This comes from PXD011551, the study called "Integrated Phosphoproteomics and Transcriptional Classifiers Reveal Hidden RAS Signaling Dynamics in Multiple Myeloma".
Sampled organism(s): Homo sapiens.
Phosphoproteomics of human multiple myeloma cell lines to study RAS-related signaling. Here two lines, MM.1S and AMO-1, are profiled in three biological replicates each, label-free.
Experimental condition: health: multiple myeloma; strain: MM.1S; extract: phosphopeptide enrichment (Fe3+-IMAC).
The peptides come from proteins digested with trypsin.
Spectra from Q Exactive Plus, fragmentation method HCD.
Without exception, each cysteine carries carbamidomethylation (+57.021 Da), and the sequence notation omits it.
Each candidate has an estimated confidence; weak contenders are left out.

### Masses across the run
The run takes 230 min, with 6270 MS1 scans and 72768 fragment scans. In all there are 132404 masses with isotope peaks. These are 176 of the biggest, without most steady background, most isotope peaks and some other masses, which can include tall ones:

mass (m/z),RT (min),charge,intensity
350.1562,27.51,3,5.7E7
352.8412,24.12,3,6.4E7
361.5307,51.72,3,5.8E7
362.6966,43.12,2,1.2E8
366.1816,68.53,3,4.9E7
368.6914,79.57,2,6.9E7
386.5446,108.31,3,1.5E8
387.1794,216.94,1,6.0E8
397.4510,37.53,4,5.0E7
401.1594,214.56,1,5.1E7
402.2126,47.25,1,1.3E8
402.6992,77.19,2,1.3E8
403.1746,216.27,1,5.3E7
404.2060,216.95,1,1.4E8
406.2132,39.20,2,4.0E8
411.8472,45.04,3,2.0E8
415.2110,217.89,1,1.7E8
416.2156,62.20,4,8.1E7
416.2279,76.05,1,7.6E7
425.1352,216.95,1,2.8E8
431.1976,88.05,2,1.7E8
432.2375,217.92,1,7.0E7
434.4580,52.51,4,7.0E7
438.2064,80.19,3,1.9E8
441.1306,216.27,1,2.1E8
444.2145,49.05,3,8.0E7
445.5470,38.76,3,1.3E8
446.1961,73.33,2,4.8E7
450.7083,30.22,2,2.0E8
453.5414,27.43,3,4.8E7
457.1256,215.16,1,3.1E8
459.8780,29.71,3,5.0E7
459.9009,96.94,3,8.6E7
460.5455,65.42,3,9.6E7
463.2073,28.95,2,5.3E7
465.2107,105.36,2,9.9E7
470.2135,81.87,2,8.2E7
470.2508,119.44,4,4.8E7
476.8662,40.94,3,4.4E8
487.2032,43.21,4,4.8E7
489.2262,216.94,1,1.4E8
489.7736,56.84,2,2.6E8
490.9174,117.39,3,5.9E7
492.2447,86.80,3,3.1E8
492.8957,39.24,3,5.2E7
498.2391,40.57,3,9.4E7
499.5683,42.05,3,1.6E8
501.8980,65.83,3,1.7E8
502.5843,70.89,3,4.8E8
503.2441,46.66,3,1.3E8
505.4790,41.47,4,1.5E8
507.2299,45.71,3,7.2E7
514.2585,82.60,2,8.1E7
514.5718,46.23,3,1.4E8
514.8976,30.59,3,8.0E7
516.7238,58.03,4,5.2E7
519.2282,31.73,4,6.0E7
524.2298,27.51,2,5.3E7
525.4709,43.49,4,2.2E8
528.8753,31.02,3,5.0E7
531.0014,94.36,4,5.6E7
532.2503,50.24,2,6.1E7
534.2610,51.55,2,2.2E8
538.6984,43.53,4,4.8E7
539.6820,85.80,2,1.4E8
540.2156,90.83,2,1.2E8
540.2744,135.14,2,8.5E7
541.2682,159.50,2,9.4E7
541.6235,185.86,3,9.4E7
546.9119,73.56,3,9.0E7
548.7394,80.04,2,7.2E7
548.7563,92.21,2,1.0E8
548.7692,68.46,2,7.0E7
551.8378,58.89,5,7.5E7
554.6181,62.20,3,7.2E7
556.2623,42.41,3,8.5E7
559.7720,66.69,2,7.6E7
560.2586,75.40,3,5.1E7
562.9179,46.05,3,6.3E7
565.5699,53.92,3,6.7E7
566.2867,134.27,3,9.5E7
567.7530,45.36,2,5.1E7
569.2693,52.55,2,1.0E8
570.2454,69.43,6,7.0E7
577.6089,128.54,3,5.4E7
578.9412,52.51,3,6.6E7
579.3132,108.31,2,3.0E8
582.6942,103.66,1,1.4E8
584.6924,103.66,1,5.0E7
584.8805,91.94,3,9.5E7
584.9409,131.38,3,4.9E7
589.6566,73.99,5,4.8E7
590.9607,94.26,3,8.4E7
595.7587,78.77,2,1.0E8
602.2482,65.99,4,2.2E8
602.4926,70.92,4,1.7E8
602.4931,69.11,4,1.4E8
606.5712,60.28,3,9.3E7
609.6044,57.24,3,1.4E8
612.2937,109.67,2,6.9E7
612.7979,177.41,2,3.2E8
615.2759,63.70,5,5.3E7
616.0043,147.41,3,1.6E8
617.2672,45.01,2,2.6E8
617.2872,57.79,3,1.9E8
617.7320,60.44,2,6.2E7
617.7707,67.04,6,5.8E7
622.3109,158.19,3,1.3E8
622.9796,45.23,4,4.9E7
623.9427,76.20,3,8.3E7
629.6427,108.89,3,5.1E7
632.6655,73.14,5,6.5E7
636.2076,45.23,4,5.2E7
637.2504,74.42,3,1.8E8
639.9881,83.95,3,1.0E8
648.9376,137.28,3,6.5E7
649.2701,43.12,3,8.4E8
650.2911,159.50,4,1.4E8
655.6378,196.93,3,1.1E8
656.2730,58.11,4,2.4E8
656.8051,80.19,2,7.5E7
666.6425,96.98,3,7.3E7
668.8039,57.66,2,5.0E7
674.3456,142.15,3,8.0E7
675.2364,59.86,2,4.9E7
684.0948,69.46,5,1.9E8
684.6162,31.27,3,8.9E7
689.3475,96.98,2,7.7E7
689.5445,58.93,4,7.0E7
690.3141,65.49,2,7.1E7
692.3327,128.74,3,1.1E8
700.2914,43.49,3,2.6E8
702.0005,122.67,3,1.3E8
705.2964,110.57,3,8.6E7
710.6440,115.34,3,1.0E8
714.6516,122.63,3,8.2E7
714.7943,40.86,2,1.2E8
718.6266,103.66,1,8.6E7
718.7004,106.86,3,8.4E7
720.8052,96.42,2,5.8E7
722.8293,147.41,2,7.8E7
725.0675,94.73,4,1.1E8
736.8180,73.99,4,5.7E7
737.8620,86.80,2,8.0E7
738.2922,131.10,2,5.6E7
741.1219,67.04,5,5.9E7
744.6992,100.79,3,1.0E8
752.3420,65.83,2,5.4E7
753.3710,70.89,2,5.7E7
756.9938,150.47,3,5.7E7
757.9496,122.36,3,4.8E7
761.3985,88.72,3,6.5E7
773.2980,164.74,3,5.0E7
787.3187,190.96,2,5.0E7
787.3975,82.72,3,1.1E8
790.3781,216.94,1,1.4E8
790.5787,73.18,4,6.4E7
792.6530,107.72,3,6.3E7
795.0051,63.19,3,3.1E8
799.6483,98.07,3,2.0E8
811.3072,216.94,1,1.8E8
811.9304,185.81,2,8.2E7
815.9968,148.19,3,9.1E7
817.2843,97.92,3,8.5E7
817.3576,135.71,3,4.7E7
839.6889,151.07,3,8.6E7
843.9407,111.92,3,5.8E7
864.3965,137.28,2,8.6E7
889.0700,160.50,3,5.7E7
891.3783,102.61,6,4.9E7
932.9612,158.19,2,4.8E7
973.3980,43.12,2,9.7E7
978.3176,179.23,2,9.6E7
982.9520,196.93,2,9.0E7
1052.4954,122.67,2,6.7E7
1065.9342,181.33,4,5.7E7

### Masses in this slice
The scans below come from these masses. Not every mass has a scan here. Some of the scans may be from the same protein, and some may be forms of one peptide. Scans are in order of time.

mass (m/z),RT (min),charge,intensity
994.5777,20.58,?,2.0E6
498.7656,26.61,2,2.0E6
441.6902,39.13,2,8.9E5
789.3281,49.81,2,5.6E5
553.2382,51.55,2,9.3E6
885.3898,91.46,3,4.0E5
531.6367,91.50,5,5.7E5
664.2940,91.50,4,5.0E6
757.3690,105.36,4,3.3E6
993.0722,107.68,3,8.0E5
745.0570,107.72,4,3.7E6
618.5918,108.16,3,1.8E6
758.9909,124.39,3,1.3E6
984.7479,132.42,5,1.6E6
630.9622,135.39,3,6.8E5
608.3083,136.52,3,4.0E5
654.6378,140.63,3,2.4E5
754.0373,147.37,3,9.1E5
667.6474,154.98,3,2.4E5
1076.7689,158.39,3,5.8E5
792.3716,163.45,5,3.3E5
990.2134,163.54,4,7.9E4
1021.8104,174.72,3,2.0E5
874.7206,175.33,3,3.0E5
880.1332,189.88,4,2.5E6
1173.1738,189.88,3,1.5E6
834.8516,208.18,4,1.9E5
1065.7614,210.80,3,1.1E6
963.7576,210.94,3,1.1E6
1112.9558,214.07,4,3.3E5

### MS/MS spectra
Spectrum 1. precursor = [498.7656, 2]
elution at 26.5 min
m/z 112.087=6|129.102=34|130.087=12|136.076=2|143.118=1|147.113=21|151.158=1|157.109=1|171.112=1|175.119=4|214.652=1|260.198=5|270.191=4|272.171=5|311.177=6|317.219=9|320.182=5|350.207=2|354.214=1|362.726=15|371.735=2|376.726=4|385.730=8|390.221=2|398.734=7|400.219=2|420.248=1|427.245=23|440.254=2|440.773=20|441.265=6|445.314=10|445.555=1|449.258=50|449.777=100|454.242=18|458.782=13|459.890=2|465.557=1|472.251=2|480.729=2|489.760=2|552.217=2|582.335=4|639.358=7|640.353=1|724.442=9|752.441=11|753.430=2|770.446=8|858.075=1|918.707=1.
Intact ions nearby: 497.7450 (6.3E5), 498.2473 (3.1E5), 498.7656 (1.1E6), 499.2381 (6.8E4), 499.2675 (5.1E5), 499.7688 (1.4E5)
Ranked matches:
- RLS[Phospho]DKGLK (prob. 99%)
Annotated peaks: 147.113 is y1 +K; 260.198 is y2 +L; 317.219 is y3 +G; 445.314 is y4 +K; 270.191 is b2 +RL; 552.217 is b4 +S[Phospho]D; 129.102 is y1-H2O; 130.087 is y1-NH3; 454.242 is b4-H3PO4; 582.335 is b5-H3PO4; 639.358 is b6-H3PO4; 320.182 is b6-H3PO4^2+; 752.441 is b7-H3PO4; 376.726 is b7-H3PO4^2+; 449.777 is p-H3PO4^2+; 489.760 is p-H2O^2+; 143.118 is internal GL-CO; 171.112 is internal GL; 112.087 is R-NH3 immonium

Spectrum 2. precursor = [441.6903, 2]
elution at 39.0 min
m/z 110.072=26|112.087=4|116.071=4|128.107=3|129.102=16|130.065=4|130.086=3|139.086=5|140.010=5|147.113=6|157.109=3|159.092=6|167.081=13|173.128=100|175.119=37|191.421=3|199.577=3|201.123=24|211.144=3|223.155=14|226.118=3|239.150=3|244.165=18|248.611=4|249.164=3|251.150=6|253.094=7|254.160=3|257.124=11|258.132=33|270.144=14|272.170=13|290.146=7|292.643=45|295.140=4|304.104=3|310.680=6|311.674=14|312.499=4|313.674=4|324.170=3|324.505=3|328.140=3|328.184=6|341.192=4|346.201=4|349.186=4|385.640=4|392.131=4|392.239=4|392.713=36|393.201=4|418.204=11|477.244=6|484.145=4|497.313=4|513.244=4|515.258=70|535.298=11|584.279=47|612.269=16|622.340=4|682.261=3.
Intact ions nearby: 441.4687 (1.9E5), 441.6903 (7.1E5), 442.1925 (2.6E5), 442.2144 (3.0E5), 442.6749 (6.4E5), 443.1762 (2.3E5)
Ranked matches:
- SLS[Phospho]PQDR (prob. 99%)
Annotated peaks: 175.119 is y1 +R; 290.146 is y2 +D; 418.204 is y3 +Q; 515.258 is y4 +P; 258.132 is y4^2+; 682.261 is y5 +S[Phospho]; 201.123 is b2 +SL; 157.109 is y1-H2O; 584.279 is y5-H3PO4; 292.643 is y5-H3PO4^2+; 349.186 is y6-H3PO4^2+; 270.144 is b3-H3PO4; 173.128 is a2; 226.118 is internal PQ; 112.087 is R-NH3 immonium

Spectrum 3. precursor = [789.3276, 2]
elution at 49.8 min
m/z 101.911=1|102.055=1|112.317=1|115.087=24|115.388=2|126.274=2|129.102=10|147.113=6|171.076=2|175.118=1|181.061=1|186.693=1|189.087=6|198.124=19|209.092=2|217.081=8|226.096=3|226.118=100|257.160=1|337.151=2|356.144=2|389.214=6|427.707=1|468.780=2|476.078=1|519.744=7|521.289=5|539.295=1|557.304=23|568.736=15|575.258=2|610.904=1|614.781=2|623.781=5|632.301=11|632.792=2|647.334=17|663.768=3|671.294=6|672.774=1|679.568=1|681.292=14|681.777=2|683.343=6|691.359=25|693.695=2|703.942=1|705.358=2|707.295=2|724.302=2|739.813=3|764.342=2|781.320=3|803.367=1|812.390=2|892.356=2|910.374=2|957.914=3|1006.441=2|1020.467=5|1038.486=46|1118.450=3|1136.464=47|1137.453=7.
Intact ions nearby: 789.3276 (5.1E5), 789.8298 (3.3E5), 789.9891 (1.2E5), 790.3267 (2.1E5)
Ranked matches:
- SEPQPEEGS[Phospho]PAGGQK (prob. 99%)
Annotated peaks: 147.113 is y1 +K; 389.214 is y4 +GGQ; 557.304 is y6 +PA; 724.302 is y7 +S[Phospho]; 781.320 is y8 +G; 910.374 is y9 +E; 1136.464 is y11 +PE; 568.736 is y11^2+; 681.292 is y13^2+ +PQ; 217.081 is b2 +SE; 129.102 is y1-H2O; 257.160 is y2-H2O; 683.343 is y8-H3PO4; 812.390 is y9-H3PO4; 892.356 is y9-H2O; 1038.486 is y11-H3PO4; 1118.450 is y11-H2O; 519.744 is y11-H3PO4^2+; 632.301 is y13-H3PO4^2+; 672.774 is y13-NH3^2+; 189.087 is a2; 198.124 is internal PQ-CO; 226.118 is internal PQ; 356.144 is internal PEE; 102.055 is E immonium

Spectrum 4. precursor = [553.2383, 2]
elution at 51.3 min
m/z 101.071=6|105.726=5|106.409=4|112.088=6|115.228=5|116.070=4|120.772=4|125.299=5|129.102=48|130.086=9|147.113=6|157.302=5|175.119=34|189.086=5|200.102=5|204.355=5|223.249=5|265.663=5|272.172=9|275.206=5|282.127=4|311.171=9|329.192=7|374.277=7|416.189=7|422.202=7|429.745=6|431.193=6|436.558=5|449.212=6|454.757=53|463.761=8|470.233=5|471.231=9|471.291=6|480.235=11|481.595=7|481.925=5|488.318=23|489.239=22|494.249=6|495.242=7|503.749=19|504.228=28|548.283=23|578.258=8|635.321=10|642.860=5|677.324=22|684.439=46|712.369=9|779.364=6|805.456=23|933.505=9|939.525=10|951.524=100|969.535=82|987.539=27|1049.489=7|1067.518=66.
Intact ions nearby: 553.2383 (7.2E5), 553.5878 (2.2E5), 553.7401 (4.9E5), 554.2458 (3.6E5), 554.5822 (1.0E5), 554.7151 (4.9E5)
Ranked matches:
- S[Phospho]SS[Phospho]PVNVKK (prob. 40%)
- SS[Phospho]S[Phospho]PVNVKK (prob. 25%)
- S[Phospho]S[Phospho]SPVNVKK (prob. 25%)
Annotated peaks (best match): 147.113 is y1 +K; 275.206 is y2 +K; 374.277 is y3 +V; 488.318 is y4 +N; 684.439 is y6 +PV; 129.102 is y1-H2O; 130.086 is y1-NH3; 471.291 is y4-NH3; 431.193 is b8-H3PO4^2+

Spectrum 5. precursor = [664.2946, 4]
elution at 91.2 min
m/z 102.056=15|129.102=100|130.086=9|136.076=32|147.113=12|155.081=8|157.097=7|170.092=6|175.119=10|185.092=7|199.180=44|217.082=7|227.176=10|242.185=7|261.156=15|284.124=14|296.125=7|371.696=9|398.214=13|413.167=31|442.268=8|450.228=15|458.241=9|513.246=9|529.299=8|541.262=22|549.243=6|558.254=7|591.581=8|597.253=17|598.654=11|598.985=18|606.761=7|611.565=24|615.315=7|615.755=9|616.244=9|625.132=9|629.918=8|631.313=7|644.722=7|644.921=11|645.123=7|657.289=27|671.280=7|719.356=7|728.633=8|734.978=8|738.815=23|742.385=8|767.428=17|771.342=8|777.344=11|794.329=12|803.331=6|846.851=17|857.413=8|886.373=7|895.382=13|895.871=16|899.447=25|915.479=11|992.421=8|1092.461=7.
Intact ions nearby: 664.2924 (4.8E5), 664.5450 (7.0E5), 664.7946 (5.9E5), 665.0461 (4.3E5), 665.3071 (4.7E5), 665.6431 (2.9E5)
Ranked matches:
- LLKPGEEPSEYT[Phospho]DEEDTKDHNK (prob. 98%)
Annotated peaks: 147.113 is y1 +K; 261.156 is y2 +N; 398.214 is y3 +H; 513.246 is y4 +D; 742.385 is y6 +TK; 371.696 is y6^2+; 857.413 is y7 +D; 558.254 is y9^2+ +EE; 629.918 is y15^3+; 227.176 is b2 +LL; 767.428 is b7; 129.102 is y1-H2O; 130.086 is y1-NH3; 549.243 is y9-H2O^2+; 606.761 is y10-H2O^2+; 657.289 is y11-H3PO4^2+; 738.815 is y12-H3PO4^2+; 803.331 is y13-H3PO4^2+; 846.851 is y14-H3PO4^2+; 895.382 is y15-H3PO4^2+; 199.180 is a2; 284.124 is internal PGE; 413.167 is internal PGEE; 597.253 is internal PGEEPS; 102.056 is E immonium; 136.076 is Y immonium

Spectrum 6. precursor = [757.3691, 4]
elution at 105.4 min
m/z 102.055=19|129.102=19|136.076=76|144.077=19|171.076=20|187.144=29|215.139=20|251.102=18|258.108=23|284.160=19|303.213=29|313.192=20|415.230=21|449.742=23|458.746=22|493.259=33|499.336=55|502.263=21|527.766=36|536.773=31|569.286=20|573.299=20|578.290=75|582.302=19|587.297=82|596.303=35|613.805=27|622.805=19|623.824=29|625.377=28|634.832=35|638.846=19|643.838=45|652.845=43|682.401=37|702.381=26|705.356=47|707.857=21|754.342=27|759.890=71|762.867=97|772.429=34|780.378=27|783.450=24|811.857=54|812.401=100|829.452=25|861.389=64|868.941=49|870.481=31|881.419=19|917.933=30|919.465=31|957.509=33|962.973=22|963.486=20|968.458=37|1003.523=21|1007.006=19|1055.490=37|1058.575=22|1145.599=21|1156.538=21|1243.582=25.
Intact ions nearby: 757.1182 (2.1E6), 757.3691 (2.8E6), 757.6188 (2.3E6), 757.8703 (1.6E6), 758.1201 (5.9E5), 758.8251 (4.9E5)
Ranked matches: no peptide assigned

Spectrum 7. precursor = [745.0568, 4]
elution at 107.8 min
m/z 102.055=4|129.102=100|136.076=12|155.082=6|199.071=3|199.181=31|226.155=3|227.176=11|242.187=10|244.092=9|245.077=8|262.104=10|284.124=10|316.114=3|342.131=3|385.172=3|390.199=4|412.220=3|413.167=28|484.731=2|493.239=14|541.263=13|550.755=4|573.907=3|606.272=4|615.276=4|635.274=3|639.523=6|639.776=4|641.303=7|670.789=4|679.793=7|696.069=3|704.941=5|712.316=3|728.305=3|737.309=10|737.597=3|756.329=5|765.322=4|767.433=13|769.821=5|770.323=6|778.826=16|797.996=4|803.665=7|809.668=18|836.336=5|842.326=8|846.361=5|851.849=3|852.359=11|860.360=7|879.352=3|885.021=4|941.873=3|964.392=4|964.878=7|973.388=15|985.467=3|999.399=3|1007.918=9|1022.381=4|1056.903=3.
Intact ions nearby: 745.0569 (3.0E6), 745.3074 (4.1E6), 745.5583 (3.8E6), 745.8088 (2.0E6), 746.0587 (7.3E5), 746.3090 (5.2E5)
Against scan 5, the neutral mass is about 323.05 Da heavier. Recurring here: scan 5's b2 and b7. Moved by the same mass, divided by the ion's charge: scan 5's y15^3+ to 737.597 (y17^3+ here).
Ranked matches:
- LLKPGEEPS[Phospho]EYT[Phospho]DEEDTKDHNKQD (prob. 95%)
Annotated peaks: 262.104 is y2 +QD; 390.199 is y3 +K; 641.303 is y5 +HN; 756.329 is y6 +D; 985.467 is y8 +TK; 493.239 is y8^2+; 550.755 is y9^2+ +D; 615.276 is y10^2+ +E; 679.793 is y11^2+ +E; 737.309 is y12^2+ +D; 737.597 is y17^3+; 227.176 is b2 +LL; 767.433 is b7; 244.092 is y2-H2O; 245.077 is y2-NH3; 484.731 is y8-NH3^2+; 606.272 is y10-H2O^2+; 670.789 is y11-H2O^2+; 728.305 is y12-H2O^2+; 778.826 is y13-H3PO4^2+; 860.360 is y14-H3PO4^2+; 964.878 is y15-H2O^2+; 1056.903 is y17-H3PO4^2+; 199.181 is a2; 284.124 is internal PGE; 316.114 is internal GEE; 412.220 is internal KPGE; 413.167 is internal PGEE; 102.055 is E immonium; 136.076 is Y immonium

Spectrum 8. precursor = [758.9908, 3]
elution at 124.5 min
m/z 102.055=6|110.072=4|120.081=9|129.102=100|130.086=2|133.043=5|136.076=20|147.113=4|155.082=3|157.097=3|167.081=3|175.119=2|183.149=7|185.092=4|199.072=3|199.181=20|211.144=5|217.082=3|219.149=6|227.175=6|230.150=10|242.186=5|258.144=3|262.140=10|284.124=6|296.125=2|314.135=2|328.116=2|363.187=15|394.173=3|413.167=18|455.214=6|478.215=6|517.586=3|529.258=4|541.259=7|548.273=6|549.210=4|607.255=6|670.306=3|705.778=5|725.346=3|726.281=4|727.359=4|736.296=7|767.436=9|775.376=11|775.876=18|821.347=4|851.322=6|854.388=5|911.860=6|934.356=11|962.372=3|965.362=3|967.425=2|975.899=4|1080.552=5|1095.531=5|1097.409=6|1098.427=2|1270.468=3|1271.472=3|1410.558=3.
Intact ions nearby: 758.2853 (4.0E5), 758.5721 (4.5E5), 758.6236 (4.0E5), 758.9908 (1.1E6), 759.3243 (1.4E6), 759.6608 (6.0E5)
Against scan 5, this peptide measures about 379.20 Da lighter. The peaks in common include that scan's b2 and b7. Moved by the same mass: that scan's y6 to 363.187 (y3 here), y7 to 478.215 (y4 here).
Ranked matches:
- LLKPGEEPSEYT[Phospho]DEEDTKD (prob. 98%)
Annotated peaks: 262.140 is y2 +KD; 363.187 is y3 +T; 478.215 is y4 +D; 607.255 is y5 +E; 736.296 is y6 +E; 851.322 is y7 +D; 227.175 is b2 +LL; 767.436 is b7; 1080.552 is b10 +PSE; 934.356 is y8-H3PO4; 1097.409 is y9-H3PO4; 549.210 is y9-H3PO4^2+; 1410.558 is y12-H3PO4; 705.778 is y12-H3PO4^2+; 911.860 is y16-H3PO4^2+; 975.899 is y17-H3PO4^2+; 199.181 is a2; 284.124 is internal PGE; 296.125 is internal EPS-H2O; 314.135 is internal EPS; 413.167 is internal PGEE; 102.055 is E immonium; 136.076 is Y immonium

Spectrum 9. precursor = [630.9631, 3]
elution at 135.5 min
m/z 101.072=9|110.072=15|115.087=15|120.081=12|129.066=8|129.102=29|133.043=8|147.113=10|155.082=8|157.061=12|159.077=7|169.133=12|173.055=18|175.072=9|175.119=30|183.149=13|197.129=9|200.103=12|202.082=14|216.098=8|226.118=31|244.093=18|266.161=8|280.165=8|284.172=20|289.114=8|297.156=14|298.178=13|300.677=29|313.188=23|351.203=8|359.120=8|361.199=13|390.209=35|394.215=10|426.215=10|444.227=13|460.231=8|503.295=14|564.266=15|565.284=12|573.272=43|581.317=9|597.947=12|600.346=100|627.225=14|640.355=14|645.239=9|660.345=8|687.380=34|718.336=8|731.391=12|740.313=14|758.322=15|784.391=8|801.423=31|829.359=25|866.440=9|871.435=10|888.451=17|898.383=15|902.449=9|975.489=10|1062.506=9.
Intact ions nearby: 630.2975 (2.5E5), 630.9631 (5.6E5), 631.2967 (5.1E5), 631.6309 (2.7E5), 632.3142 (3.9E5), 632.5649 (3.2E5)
Ranked matches:
- SRS[Phospho]FSLASSSNSPISQR (prob. 90%)
Annotated peaks: 175.119 is y1 +R; 390.209 is y3 +SQ; 503.295 is y4 +I; 600.346 is y5 +P; 300.677 is y5^2+; 687.380 is y6 +S; 801.423 is y7 +N; 888.451 is y8 +S; 975.489 is y9 +S; 1062.506 is y10 +S; 645.239 is b5; 758.322 is b6 +L; 829.359 is b7 +A; 784.391 is y7-NH3; 871.435 is y8-NH3; 460.231 is b4-H3PO4; 627.225 is b5-H2O; 660.345 is b6-H3PO4; 740.313 is b6-H2O; 731.391 is b7-H3PO4; 898.383 is b8-H2O; 157.061 is internal SS-H2O; 159.077 is internal AS; 175.072 is internal SS; 202.082 is internal SN; 216.098 is internal SQ; 280.165 is internal SPI-H2O; 289.114 is internal SSN; 298.178 is internal SPI; 101.072 is Q immonium; 120.081 is F immonium

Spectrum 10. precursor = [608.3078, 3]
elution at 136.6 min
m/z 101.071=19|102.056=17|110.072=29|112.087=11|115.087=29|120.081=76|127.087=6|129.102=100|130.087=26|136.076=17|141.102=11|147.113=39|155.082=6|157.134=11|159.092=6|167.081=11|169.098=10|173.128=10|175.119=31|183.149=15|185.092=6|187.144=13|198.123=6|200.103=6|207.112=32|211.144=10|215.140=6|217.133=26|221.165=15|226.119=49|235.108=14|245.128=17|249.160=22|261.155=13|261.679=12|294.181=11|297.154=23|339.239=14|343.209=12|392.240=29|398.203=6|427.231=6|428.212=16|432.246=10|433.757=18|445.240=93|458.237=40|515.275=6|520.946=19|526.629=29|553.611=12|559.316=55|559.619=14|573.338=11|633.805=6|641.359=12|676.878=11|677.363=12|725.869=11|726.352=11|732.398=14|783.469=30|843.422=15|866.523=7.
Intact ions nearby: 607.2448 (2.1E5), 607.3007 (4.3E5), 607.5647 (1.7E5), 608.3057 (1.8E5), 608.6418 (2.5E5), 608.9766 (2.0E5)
Ranked matches:
- FPQALTSNT[Phospho]PLKPSNK (prob. 90%)
- FPQALT[Phospho]SNTPLKPSNK (prob. 5%)
Annotated peaks (best match): 147.113 is y1 +K; 261.155 is y2 +N; 445.240 is y4 +PS; 573.338 is y5 +K; 783.469 is y7 +PL; 392.240 is y7^2+; 633.805 is y11^2+; 725.869 is y13^2+ +AL; 245.128 is b2 +FP; 129.102 is y1-H2O; 130.087 is y1-NH3; 427.231 is y4-H2O; 428.212 is y4-NH3; 433.757 is y8-H3PO4^2+; 641.359 is y12-H3PO4^2+; 676.878 is y13-H3PO4^2+; 217.133 is a2; 297.154 is internal PQA; 339.239 is internal PLK; 101.071 is Q immonium; 120.081 is F immonium

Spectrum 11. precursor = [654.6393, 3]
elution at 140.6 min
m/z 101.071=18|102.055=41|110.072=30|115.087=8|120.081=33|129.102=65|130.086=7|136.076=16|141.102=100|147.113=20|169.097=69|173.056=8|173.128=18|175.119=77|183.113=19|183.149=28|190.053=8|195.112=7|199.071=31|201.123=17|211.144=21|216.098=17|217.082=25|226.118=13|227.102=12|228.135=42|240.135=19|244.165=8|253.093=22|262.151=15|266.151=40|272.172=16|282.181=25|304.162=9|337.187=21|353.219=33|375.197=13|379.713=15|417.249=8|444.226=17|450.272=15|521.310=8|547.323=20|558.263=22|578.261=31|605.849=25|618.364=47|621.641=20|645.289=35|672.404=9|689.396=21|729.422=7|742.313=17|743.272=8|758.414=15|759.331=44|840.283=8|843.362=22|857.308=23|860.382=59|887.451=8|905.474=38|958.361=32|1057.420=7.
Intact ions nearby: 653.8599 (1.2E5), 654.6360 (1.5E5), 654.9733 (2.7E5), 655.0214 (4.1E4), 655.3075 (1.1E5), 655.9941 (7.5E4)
Ranked matches:
- APPAPLAASEVTNSNS[Phospho]AER (prob. 98%)
Annotated peaks: 175.119 is y1 +R; 304.162 is y2 +E; 375.197 is y3 +A; 743.272 is y6 +SNS[Phospho]; 857.308 is y7 +N; 958.361 is y8 +T; 1057.420 is y9 +V; 169.097 is b2 +AP; 266.151 is b3 +P; 337.187 is b4 +A; 547.323 is b6 +PL; 618.364 is b7 +A; 689.396 is b8 +A; 905.474 is b10 +SE; 444.226 is y4-H3PO4; 558.263 is y5-H3PO4; 645.289 is y6-H3PO4; 759.331 is y7-H3PO4; 840.283 is y7-NH3; 860.382 is y8-H3PO4; 758.414 is b9-H2O; 887.451 is b10-H2O; 141.102 is a2; 173.128 is internal VT-CO; 183.113 is internal VT-H2O; 183.149 is internal PL-CO; 195.112 is internal PP; 199.071 is internal SE-H2O; 201.123 is internal VT; 211.144 is internal PL; 216.098 is internal TN; 217.082 is internal SE; 282.181 is internal APL; 353.219 is internal APLA; 450.272 is internal PAPLA; 521.310 is internal PAPLAA; 102.055 is E immonium

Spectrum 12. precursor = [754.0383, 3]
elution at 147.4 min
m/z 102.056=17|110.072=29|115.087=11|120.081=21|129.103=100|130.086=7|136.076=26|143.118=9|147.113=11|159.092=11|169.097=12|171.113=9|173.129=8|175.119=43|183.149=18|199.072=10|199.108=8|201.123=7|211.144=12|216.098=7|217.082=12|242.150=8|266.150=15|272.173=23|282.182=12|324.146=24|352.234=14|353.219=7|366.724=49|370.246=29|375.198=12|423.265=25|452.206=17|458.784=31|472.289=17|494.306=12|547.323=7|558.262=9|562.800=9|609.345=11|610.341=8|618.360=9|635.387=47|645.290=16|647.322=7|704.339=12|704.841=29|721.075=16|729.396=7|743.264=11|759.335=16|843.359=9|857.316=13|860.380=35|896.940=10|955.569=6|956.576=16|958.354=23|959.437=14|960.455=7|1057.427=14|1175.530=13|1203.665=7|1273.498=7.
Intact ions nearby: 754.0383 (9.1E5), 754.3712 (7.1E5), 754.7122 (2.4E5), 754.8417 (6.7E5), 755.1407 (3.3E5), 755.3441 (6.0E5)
Relative to scan 11, the neutral mass is about 298.20 Da heavier. Shared peaks include that scan's y1, y3, y6, y7, y8 and y9. Moved by the same mass: that scan's b4 to 635.387 (b7 here), b10 to 1203.665 (b13 here).
Ranked matches:
- GLKAPPAPLAASEVTNSNS[Phospho]AER (prob. 95%)
Annotated peaks: 175.119 is y1 +R; 375.198 is y3 +AE; 743.264 is y6 +SNS[Phospho]; 857.316 is y7 +N; 958.354 is y8 +T; 1057.427 is y9 +V; 1273.498 is y11 +SE; 171.113 is b2 +GL; 370.246 is b4 +KA; 635.387 is b7 +PPA; 366.724 is b8^2+ +P; 423.265 is b9^2+ +L; 458.784 is b10^2+ +A; 494.306 is b11^2+ +A; 1203.665 is b13 +SE; 558.262 is y5-H3PO4; 645.290 is y6-H3PO4; 759.335 is y7-H3PO4; 860.380 is y8-H3PO4; 1175.530 is y11-H3PO4; 896.940 is y18-H3PO4^2+; 282.182 is b3-NH3; 352.234 is b4-H2O; 353.219 is b4-NH3; 547.323 is b6-NH3; 618.360 is b7-NH3; 143.118 is a2; 169.097 is internal AP; 173.129 is internal VT-CO; 183.149 is internal PL-CO; 199.072 is internal SE-H2O; 201.123 is internal VT; 211.144 is internal PL; 216.098 is internal TN; 217.082 is internal SE; 266.150 is internal APP; 102.056 is E immonium

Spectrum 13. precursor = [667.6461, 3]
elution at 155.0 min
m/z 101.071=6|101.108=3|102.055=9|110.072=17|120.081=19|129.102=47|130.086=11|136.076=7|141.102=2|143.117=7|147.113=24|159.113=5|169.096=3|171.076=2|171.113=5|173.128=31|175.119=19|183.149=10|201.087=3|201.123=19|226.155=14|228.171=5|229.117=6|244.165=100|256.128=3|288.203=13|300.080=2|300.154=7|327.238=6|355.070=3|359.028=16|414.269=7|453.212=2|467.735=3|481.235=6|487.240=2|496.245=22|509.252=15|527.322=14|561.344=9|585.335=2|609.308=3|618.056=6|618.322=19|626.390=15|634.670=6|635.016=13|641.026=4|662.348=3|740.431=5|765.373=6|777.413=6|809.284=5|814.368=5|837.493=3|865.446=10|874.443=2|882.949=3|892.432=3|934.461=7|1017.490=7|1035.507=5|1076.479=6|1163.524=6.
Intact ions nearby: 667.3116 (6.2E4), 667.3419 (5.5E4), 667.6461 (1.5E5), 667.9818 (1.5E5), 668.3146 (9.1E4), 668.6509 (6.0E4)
Ranked matches:
- KVVEAVNSDS[Phospho]DSEFGIPK (prob. 90%)
- KVVEAVNS[Phospho]DSDSEFGIPK (prob. 10%)
Annotated peaks (best match): 147.113 is y1 +K; 244.165 is y2 +P; 414.269 is y4 +GI; 561.344 is y5 +F; 777.413 is y7 +SE; 892.432 is y8 +D; 228.171 is b2 +KV; 327.238 is b3 +V; 527.322 is b5 +EA; 626.390 is b6 +V; 740.431 is b7 +N; 129.102 is y1-H2O; 130.086 is y1-NH3; 226.155 is y2-H2O; 481.235 is y9-H3PO4^2+; 1076.479 is y10-H3PO4; 1163.524 is y11-H3PO4; 101.108 is a1; 300.154 is internal VEA; 102.055 is E immonium; 120.081 is F immonium

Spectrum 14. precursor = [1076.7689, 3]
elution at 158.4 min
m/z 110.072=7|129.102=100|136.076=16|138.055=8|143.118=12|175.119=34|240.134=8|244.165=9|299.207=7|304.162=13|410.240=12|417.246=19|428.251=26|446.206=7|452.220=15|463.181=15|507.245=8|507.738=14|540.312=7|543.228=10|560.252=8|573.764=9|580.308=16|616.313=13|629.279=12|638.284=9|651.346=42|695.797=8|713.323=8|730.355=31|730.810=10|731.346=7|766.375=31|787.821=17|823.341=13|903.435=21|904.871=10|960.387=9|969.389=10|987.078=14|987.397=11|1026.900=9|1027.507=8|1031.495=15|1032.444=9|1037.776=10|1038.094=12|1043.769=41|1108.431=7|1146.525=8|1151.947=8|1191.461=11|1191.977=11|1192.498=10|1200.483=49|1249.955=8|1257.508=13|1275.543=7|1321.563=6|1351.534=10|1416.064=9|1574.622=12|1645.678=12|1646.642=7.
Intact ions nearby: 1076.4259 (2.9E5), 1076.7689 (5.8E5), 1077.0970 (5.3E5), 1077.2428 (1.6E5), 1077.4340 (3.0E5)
Ranked matches: no confident match

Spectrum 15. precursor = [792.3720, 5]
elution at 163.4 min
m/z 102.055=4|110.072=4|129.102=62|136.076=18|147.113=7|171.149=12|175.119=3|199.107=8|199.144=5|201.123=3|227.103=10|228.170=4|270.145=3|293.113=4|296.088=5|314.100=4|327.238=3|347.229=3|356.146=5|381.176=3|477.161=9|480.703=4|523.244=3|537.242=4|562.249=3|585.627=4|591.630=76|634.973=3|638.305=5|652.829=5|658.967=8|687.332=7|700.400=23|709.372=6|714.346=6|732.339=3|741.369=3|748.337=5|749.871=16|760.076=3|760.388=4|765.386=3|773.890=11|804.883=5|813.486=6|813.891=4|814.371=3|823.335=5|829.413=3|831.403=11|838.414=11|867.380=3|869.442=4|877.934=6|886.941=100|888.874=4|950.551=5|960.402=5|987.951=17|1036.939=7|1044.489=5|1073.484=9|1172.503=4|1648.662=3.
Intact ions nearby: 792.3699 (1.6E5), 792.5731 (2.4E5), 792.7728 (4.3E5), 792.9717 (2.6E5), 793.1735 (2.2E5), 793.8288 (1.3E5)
Ranked matches:
- VVKPESNDKETEAAYES[Phospho]DIPEELCGHHLPQQSLK (prob. 98%)
Annotated peaks: 147.113 is y1 +K; 347.229 is y3 +SL; 700.400 is y6 +PQQ; 813.486 is y7 +L; 950.551 is y8 +H; 652.829 is y11^2+ +CGH; 709.372 is y12^2+ +L; 773.890 is y13^2+ +E; 838.414 is y14^2+ +E; 886.941 is y15^2+ +P; 591.630 is y15^3+; 199.144 is b2 +VV; 327.238 is b3 +K; 869.442 is b8; 714.346 is b13^2+; 749.871 is b14^2+ +A; 831.403 is b15^2+ +Y; 1036.939 is b18^2+ +ES[Phospho]D; 129.102 is y1-H2O; 765.386 is y13-NH3^2+; 829.413 is y14-H2O^2+; 877.934 is y15-H2O^2+; 741.369 is b14-NH3^2+; 987.951 is b18-H3PO4^2+; 1044.489 is b19-H3PO4^2+; 171.149 is a2; 199.107 is internal PE-CO; 201.123 is internal SL; 227.103 is internal PE; 228.170 is internal VK; 293.113 is internal YE; 356.146 is internal PEE; 102.055 is E immonium; 110.072 is H immonium; 136.076 is Y immonium

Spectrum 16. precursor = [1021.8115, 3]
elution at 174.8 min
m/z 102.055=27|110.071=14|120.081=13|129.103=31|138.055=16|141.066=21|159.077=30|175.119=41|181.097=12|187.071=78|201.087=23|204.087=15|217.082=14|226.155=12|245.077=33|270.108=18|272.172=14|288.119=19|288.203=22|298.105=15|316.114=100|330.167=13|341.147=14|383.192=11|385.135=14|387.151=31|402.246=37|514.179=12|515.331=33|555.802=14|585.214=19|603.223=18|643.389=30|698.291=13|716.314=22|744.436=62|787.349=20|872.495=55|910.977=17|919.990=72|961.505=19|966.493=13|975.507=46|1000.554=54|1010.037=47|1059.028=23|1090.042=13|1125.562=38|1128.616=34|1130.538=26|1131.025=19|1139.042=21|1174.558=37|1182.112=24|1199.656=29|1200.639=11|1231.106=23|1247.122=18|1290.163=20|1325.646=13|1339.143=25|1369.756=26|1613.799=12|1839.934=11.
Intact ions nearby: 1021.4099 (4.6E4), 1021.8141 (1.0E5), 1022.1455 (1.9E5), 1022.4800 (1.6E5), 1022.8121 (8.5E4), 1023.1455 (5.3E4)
Ranked matches:
- ADEASELACPT[Phospho]PKEDGLAQQQTQLNLR (prob. 99%)
Annotated peaks: 175.119 is y1 +R; 288.203 is y2 +L; 402.246 is y3 +N; 515.331 is y4 +L; 643.389 is y5 +Q; 744.436 is y6 +T; 872.495 is y7 +Q; 1000.554 is y8 +Q; 1128.616 is y9 +Q; 1199.656 is y10 +A; 1369.756 is y12 +GL; 919.990 is y16^2+; 1059.028 is y18^2+ +PT[Phospho]; 1139.042 is y19^2+ +C; 1174.558 is y20^2+ +A; 1231.106 is y21^2+ +L; 1339.143 is y23^2+ +SE; 187.071 is b2 +AD; 316.114 is b3 +E; 387.151 is b4 +A; 603.223 is b6 +SE; 716.314 is b7 +L; 787.349 is b8 +A; 555.802 is y9-H2O^2+; 910.977 is y16-H2O^2+; 961.505 is y17-H3PO4^2+; 1010.037 is y18-H3PO4^2+; 1090.042 is y19-H3PO4^2+; 1130.538 is y19-NH3^2+; 1125.562 is y20-H3PO4^2+; 1182.112 is y21-H3PO4^2+; 1290.163 is y23-H3PO4^2+; 298.105 is b3-H2O; 585.214 is b6-H2O; 698.291 is b7-H2O; 159.077 is a2; 288.119 is a3; 201.087 is internal EA; 217.082 is internal SE; 226.155 is internal PK; 245.077 is internal DE; 330.167 is internal SEL; 102.055 is E immonium

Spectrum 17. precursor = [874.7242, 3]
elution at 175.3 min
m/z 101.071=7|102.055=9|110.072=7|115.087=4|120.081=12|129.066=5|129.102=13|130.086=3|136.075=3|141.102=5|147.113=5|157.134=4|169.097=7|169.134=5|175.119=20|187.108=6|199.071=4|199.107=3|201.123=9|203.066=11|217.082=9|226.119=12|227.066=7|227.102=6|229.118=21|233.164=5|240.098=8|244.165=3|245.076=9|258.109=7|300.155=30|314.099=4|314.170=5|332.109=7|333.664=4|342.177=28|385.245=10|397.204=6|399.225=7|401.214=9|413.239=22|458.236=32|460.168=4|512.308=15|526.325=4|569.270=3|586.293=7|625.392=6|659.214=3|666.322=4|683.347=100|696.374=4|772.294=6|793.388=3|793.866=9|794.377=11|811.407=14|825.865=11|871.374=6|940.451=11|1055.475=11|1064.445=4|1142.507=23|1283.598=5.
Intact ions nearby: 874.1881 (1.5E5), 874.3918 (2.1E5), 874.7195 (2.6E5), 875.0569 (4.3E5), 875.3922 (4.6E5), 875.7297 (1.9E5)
Ranked matches:
- VEAIVISDEET[Phospho]DVSDEQPQGPER (prob. 60%)
- VEAIVIS[Phospho]DEETDVSDEQPQGPER (prob. 35%)
Annotated peaks (best match): 175.119 is y1 +R; 401.214 is y3 +PE; 458.236 is y4 +G; 586.293 is y5 +Q; 683.347 is y6 +P; 342.177 is y6^2+; 811.407 is y7 +Q; 940.451 is y8 +E; 1055.475 is y9 +D; 1142.507 is y10 +S; 229.118 is b2 +VE; 300.155 is b3 +A; 413.239 is b4 +I; 512.308 is b5 +V; 625.392 is b6 +I; 569.270 is y5-NH3; 666.322 is y6-NH3; 333.664 is y6-NH3^2+; 793.388 is y7-H2O; 794.377 is y7-NH3; 397.204 is y7-H2O^2+; 1283.598 is b12-H3PO4; 201.123 is a2; 385.245 is a4; 169.097 is internal VS-H2O; 187.108 is internal VS; 199.107 is internal PE-CO; 203.066 is internal SD; 217.082 is internal DE-CO; 226.119 is internal QP; 227.066 is internal DE-H2O; 227.102 is internal PE; 240.098 is internal EQ-H2O; 245.076 is internal DE; 258.109 is internal EQ; 314.099 is internal SDE-H2O; 314.170 is internal EAI; 332.109 is internal SDE; 460.168 is internal SDEQ; 101.071 is Q immonium; 102.055 is E immonium

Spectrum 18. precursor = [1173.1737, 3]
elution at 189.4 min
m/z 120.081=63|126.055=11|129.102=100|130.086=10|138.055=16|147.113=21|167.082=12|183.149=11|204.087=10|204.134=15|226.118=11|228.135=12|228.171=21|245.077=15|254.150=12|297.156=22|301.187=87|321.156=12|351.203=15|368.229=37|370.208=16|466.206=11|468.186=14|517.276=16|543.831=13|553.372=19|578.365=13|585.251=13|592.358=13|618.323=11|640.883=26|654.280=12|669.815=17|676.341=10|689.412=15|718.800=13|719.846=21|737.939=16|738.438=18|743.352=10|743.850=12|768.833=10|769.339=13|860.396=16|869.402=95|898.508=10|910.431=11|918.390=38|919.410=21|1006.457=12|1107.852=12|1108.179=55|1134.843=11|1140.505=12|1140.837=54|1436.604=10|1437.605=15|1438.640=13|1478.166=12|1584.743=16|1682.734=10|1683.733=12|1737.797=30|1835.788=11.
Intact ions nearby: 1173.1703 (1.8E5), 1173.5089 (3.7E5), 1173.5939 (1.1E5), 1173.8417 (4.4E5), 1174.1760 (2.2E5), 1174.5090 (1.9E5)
Ranked matches:
- VKAS[Phospho]PITNDGEDEFVPSDGLDKDEYTFS[Phospho]PGK (prob. 99%)
Annotated peaks: 147.113 is y1 +K; 204.134 is y2 +G; 301.187 is y3 +P; 468.186 is y4 +S[Phospho]; 768.833 is y13^2+; 1835.788 is y16 +PSD; 918.390 is y16^2+; 228.171 is b2 +VK; 466.206 is b4 +AS[Phospho]; 676.341 is b6 +PI; 1006.457 is b9 +TND; 654.280 is b12^2+ +GED; 1436.604 is b13 +E; 718.800 is b13^2+; 1682.734 is b15 +FV; 129.102 is y1-H2O; 130.086 is y1-NH3; 370.208 is y4-H3PO4; 517.276 is y5-H3PO4; 618.323 is y6-H3PO4; 910.431 is y8-H3PO4; 719.846 is y13-H3PO4^2+; 1737.797 is y16-H3PO4; 869.402 is y16-H3PO4^2+; 368.229 is b4-H3PO4; 578.365 is b6-H3PO4; 669.815 is b13-H3PO4^2+; 743.352 is b14-H3PO4^2+; 1584.743 is b15-H3PO4; 1140.505 is p-H3PO4^3+; 245.077 is internal ED; 585.251 is internal PSDGLD; 120.081 is F immonium; 743.850 is b14-H3PO4^2+ M+1; 769.339 is y13^2+ M+1; 1437.605 is b13 M+1; 1683.733 is b15 M+1

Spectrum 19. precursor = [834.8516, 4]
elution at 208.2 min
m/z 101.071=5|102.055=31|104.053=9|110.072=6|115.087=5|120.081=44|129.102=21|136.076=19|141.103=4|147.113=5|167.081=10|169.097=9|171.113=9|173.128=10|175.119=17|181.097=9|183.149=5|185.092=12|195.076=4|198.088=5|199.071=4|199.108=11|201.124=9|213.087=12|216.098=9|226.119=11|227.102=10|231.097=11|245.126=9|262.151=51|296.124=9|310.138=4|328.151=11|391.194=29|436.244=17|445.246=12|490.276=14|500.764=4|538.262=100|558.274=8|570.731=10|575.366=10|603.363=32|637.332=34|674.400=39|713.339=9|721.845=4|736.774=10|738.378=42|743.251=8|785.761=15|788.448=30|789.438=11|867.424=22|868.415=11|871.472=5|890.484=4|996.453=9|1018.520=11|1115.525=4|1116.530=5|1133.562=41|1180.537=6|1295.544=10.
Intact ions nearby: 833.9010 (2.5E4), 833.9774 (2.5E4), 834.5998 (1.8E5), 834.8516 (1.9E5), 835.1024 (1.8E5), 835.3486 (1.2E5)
Ranked matches:
- RYGLLANTEDPT[Phospho]EMASLDS[Phospho]DEETVFESR selected as M+1 (prob. 50%)
- RYGLLANTEDPT[Phospho]EMAS[Phospho]LDSDEETVFESR selected as M+1 (prob. 25%)
- RYGLLANTEDPTEMAS[Phospho]LDS[Phospho]DEETVFESR selected as M+1 (prob. 25%)
Annotated peaks (best match): 175.119 is y1 +R; 262.151 is y2 +S; 391.194 is y3 +E; 538.262 is y4 +F; 637.332 is y5 +V; 738.378 is y6 +T; 867.424 is y7 +E; 996.453 is y8 +E; 490.276 is b4; 603.363 is b5 +L; 674.400 is b6 +A; 788.448 is b7 +N; 445.246 is b8^2+ +T; 1018.520 is b9 +E; 1133.562 is b10 +D; 245.126 is y2-NH3; 1295.544 is y11-H3PO4; 871.472 is b8-H2O; 436.244 is b8-H2O^2+; 500.764 is b9-H2O^2+; 1116.530 is b10-NH3; 558.274 is b10-H2O^2+; 721.845 is b13-H3PO4^2+; 575.366 is a5; 171.113 is internal GL; 173.128 is internal SL-CO; 185.092 is internal DP-CO; 198.088 is internal NT-H2O; 201.124 is internal SL; 213.087 is internal DP; 216.098 is internal NT; 231.097 is internal TE; 102.055 is E immonium; 104.053 is M immonium; 120.081 is F immonium; 136.076 is Y immonium

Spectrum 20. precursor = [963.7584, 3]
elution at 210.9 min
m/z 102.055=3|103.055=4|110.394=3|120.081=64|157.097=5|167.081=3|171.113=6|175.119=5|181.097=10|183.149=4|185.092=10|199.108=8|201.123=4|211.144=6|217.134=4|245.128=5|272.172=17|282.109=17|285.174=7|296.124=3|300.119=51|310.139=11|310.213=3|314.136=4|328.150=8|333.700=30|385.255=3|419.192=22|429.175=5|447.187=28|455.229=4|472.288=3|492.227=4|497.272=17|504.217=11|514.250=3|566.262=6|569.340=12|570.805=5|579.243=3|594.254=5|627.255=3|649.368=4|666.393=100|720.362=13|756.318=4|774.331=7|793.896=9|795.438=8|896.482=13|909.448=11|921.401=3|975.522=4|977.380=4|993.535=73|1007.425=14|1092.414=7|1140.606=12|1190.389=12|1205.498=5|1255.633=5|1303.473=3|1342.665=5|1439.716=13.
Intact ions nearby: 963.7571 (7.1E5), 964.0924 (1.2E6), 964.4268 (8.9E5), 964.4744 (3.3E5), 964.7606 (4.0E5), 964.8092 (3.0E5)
Ranked matches:
- TSFDQDS[Phospho]DVDIFPSDFPTEPPSLPR (prob. 75%)
- TS[Phospho]FDQDSDVDIFPSDFPTEPPSLPR (prob. 15%)
- T[Phospho]SFDQDSDVDIFPSDFPTEPPSLPR (prob. 5%)
Annotated peaks (best match): 175.119 is y1 +R; 272.172 is y2 +P; 385.255 is y3 +L; 472.288 is y4 +S; 569.340 is y5 +P; 285.174 is y5^2+; 666.393 is y6 +P; 333.700 is y6^2+; 795.438 is y7 +E; 896.482 is y8 +T; 993.535 is y9 +P; 497.272 is y9^2+; 1140.606 is y10 +F; 570.805 is y10^2+; 1255.633 is y11 +D; 1342.665 is y12 +S; 1439.716 is y13 +P; 720.362 is y13^2+; 793.896 is y14^2+ +F; 579.243 is b5; 1190.389 is b10; 1303.473 is b11 +I; 649.368 is y6-NH3; 975.522 is y9-H2O; 977.380 is b9-H3PO4; 1092.414 is b10-H3PO4; 1205.498 is b11-H3PO4; 157.097 is internal PS-CO; 167.081 is internal PS-H2O; 171.113 is internal PT-CO; 181.097 is internal PT-H2O; 183.149 is internal LP-CO; 185.092 is internal PS; 199.108 is internal PT; 201.123 is internal SL; 211.144 is internal LP; 217.134 is internal FP-CO; 245.128 is internal FP; 282.109 is internal PSD-H2O; 300.119 is internal PSD; 310.139 is internal PTE-H2O; 328.150 is internal PTE; 447.187 is internal FPSD; 102.055 is E immonium; 120.081 is F immonium

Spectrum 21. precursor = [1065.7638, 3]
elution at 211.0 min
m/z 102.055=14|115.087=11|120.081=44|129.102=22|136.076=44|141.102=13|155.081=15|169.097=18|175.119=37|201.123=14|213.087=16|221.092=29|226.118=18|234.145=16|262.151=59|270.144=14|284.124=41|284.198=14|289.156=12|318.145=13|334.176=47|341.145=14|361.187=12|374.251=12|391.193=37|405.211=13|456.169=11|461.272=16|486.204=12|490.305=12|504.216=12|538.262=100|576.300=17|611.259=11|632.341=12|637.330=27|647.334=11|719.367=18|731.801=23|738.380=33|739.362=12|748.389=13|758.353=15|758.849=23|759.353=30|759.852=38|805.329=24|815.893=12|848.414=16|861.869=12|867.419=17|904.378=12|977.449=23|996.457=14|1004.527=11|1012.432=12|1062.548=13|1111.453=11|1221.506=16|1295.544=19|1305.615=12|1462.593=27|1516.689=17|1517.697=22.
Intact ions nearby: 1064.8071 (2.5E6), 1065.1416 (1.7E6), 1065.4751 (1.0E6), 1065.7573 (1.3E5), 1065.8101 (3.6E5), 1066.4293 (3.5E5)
Ranked matches:
- YGLLANTEDPTEM[Oxidation]AS[Phospho]LDS[Phospho]DEETVFESR (prob. 85%)
- YGLLANTEDPT[Phospho]EM[Oxidation]ASLDS[Phospho]DEETVFESR (prob. 10%)
Annotated peaks (best match): 175.119 is y1 +R; 262.151 is y2 +S; 391.193 is y3 +E; 538.262 is y4 +F; 637.330 is y5 +V; 738.380 is y6 +T; 867.419 is y7 +E; 996.457 is y8 +E; 221.092 is b2 +YG; 334.176 is b3 +L; 632.341 is b6 +LAN; 977.449 is b9 +TED; 1295.544 is y11-H3PO4; 201.123 is internal TV; 213.087 is internal DP; 284.198 is internal GLL; 102.055 is E immonium; 120.081 is F immonium; 136.076 is Y immonium

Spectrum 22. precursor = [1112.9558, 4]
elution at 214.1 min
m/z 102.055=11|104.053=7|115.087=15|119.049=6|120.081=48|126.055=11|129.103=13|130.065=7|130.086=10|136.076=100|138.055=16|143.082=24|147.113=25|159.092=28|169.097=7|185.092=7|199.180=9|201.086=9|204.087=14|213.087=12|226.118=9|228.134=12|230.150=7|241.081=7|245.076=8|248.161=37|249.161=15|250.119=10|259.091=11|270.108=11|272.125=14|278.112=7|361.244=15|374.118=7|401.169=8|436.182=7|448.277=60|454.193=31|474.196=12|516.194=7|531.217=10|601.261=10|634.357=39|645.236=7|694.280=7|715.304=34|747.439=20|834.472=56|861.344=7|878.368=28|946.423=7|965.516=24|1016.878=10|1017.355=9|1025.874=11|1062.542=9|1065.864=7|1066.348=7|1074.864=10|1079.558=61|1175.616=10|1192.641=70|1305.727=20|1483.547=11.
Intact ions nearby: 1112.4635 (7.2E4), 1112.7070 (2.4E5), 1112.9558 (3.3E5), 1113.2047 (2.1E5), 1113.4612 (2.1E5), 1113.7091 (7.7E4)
Ranked matches:
- AAEEDETQNQHDDSS[Phospho]SDSGT[Phospho]PSGPDFNYILNMSLWSLTK selected as M+2 (prob. 10%)
- AAEEDETQNQHDDS[Phospho]SSDSGT[Phospho]PSGPDFNYILNMSLWSLTK selected as M+2 (prob. 5%)
- AAEEDETQNQHDDSSS[Phospho]DSGT[Phospho]PSGPDFNYILNMSLWSLTK selected as M+2 (prob. 5%)
- AAEEDETQNQHDDSSSDS[Phospho]GT[Phospho]PSGPDFNYILNMSLWSLTK selected as M+2 (prob. 5%)
Annotated peaks (best match): 147.113 is y1 +K; 248.161 is y2 +T; 361.244 is y3 +L; 448.277 is y4 +S; 634.357 is y5 +W; 747.439 is y6 +L; 834.472 is y7 +S; 965.516 is y8 +M; 1079.558 is y9 +N; 1192.641 is y10 +L; 1305.727 is y11 +I; 143.082 is b2 +AA; 272.125 is b3 +E; 401.169 is b4 +E; 516.194 is b5 +D; 645.236 is b6 +E; 1483.547 is b13; 129.103 is y1-H2O; 130.086 is y1-NH3; 230.150 is y2-H2O; 1175.616 is y10-NH3; 115.087 is a2; 185.092 is internal PS; 201.086 is internal AE; 213.087 is internal PD; 228.134 is internal LN; 241.081 is internal EE-H2O; 245.076 is internal ED; 250.119 is internal NY-CO; 259.091 is internal EE; 270.108 is internal GPD; 278.112 is internal NY; 374.118 is internal EED; 454.193 is internal PSGPD; 474.196 is internal PDFN; 601.261 is internal PSGPDF; 102.055 is E immonium; 104.053 is M immonium; 120.081 is F immonium; 136.076 is Y immonium; 159.092 is W immonium

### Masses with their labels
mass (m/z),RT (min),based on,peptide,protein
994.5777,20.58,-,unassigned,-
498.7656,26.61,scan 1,RLS[Phospho]DKGLK,HNRNPU
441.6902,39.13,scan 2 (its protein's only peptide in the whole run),SLS[Phospho]PQDR,UBTF (rests on one peptide)
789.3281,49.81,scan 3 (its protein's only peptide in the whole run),SEPQPEEGS[Phospho]PAGGQK,DNMT3A (rests on one peptide)
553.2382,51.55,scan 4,S[Phospho]SS[Phospho]PVNVKK (site uncertain),HNRNPU
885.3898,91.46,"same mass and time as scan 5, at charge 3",LLKPGEEPSEYT[Phospho]DEEDTKDHNK,PGRMC2
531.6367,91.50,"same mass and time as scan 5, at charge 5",LLKPGEEPSEYT[Phospho]DEEDTKDHNK,PGRMC2
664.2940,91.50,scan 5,LLKPGEEPSEYT[Phospho]DEEDTKDHNK,PGRMC2
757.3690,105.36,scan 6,unassigned,-
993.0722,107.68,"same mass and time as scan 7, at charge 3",LLKPGEEPS[Phospho]EYT[Phospho]DEEDTKDHNKQD,PGRMC2
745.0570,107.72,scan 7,LLKPGEEPS[Phospho]EYT[Phospho]DEEDTKDHNKQD,PGRMC2
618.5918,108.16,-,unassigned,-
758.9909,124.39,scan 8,LLKPGEEPSEYT[Phospho]DEEDTKD,PGRMC2
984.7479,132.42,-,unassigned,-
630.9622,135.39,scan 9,SRS[Phospho]FSLASSSNSPISQR,OSBPL11
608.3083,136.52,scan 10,FPQALTSNT[Phospho]PLKPSNK (site uncertain),LEMD3
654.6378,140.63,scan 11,APPAPLAASEVTNSNS[Phospho]AER,LEMD3
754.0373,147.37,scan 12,GLKAPPAPLAASEVTNSNS[Phospho]AER,LEMD3
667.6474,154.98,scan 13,KVVEAVNSDS[Phospho]DSEFGIPK (site uncertain),TOP2B
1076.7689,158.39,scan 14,unassigned,-
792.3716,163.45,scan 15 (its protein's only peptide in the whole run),VVKPESNDKETEAAYES[Phospho]DIPEELCGHHLPQQSLK,DIS3L2 (rests on one peptide)
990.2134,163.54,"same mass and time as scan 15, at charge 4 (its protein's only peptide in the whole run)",VVKPESNDKETEAAYES[Phospho]DIPEELCGHHLPQQSLK,DIS3L2 (rests on one peptide)
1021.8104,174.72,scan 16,ADEASELACPT[Phospho]PKEDGLAQQQTQLNLR,FASN
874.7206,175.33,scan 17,VEAIVISDEET[Phospho]DVSDEQPQGPER (site uncertain),ZBTB3
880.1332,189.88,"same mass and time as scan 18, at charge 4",VKAS[Phospho]PITNDGEDEFVPSDGLDKDEYTFS[Phospho]PGK,TOP2B
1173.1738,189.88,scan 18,VKAS[Phospho]PITNDGEDEFVPSDGLDKDEYTFS[Phospho]PGK,TOP2B
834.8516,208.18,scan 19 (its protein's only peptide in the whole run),RYGLLANTEDPT[Phospho]EMASLDS[Phospho]DEETVFESR selected as M+1 (site uncertain),FAM174C (rests on one peptide)
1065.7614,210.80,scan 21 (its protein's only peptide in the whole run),YGLLANTEDPTEM[Oxidation]AS[Phospho]LDS[Phospho]DEETVFESR (site uncertain),FAM174C (rests on one peptide)
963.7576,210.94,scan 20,TSFDQDS[Phospho]DVDIFPSDFPTEPPSLPR (site uncertain),TOP2B
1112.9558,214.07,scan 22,AAEEDETQNQHDDSS[Phospho]SDSGT[Phospho]PSGPDFNYILNMSLWSLTK selected as M+2 (only a guess),"TOP2B, if the peptide is right"

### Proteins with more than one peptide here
- Scans 1 and 4: 2 peptides of Heterogeneous nuclear ribonucleoprotein U (HNRNPU, Q00839). These scans cover residues 2-10 and 24-31 of its 825 residues.
- Scans 5, 7 and 8: 3 peptides of Membrane-associated progesterone receptor component 2 (PGRMC2, O15173). These scans cover residues 200-223 of its 223 residues.
- Scans 10, 11 and 12: 3 peptides of Inner nuclear membrane protein Man1 (LEMD3, Q9Y2U8). These scans cover residues 169-190 and 875-890 of its 911 residues.
- Scans 13, 18 and 20: 3 peptides of DNA topoisomerase 2-beta (TOP2B, Q02880). These scans cover residues 1397-1427, 1515-1532 and 1575-1599 of its 1626 residues. Scan 22 may belong here too.
- Scans 19 and 21: 2 peptides of Protein FAM174C (FAM174C, Q9BVV8). These scans cover residues 102-129 of its 132 residues.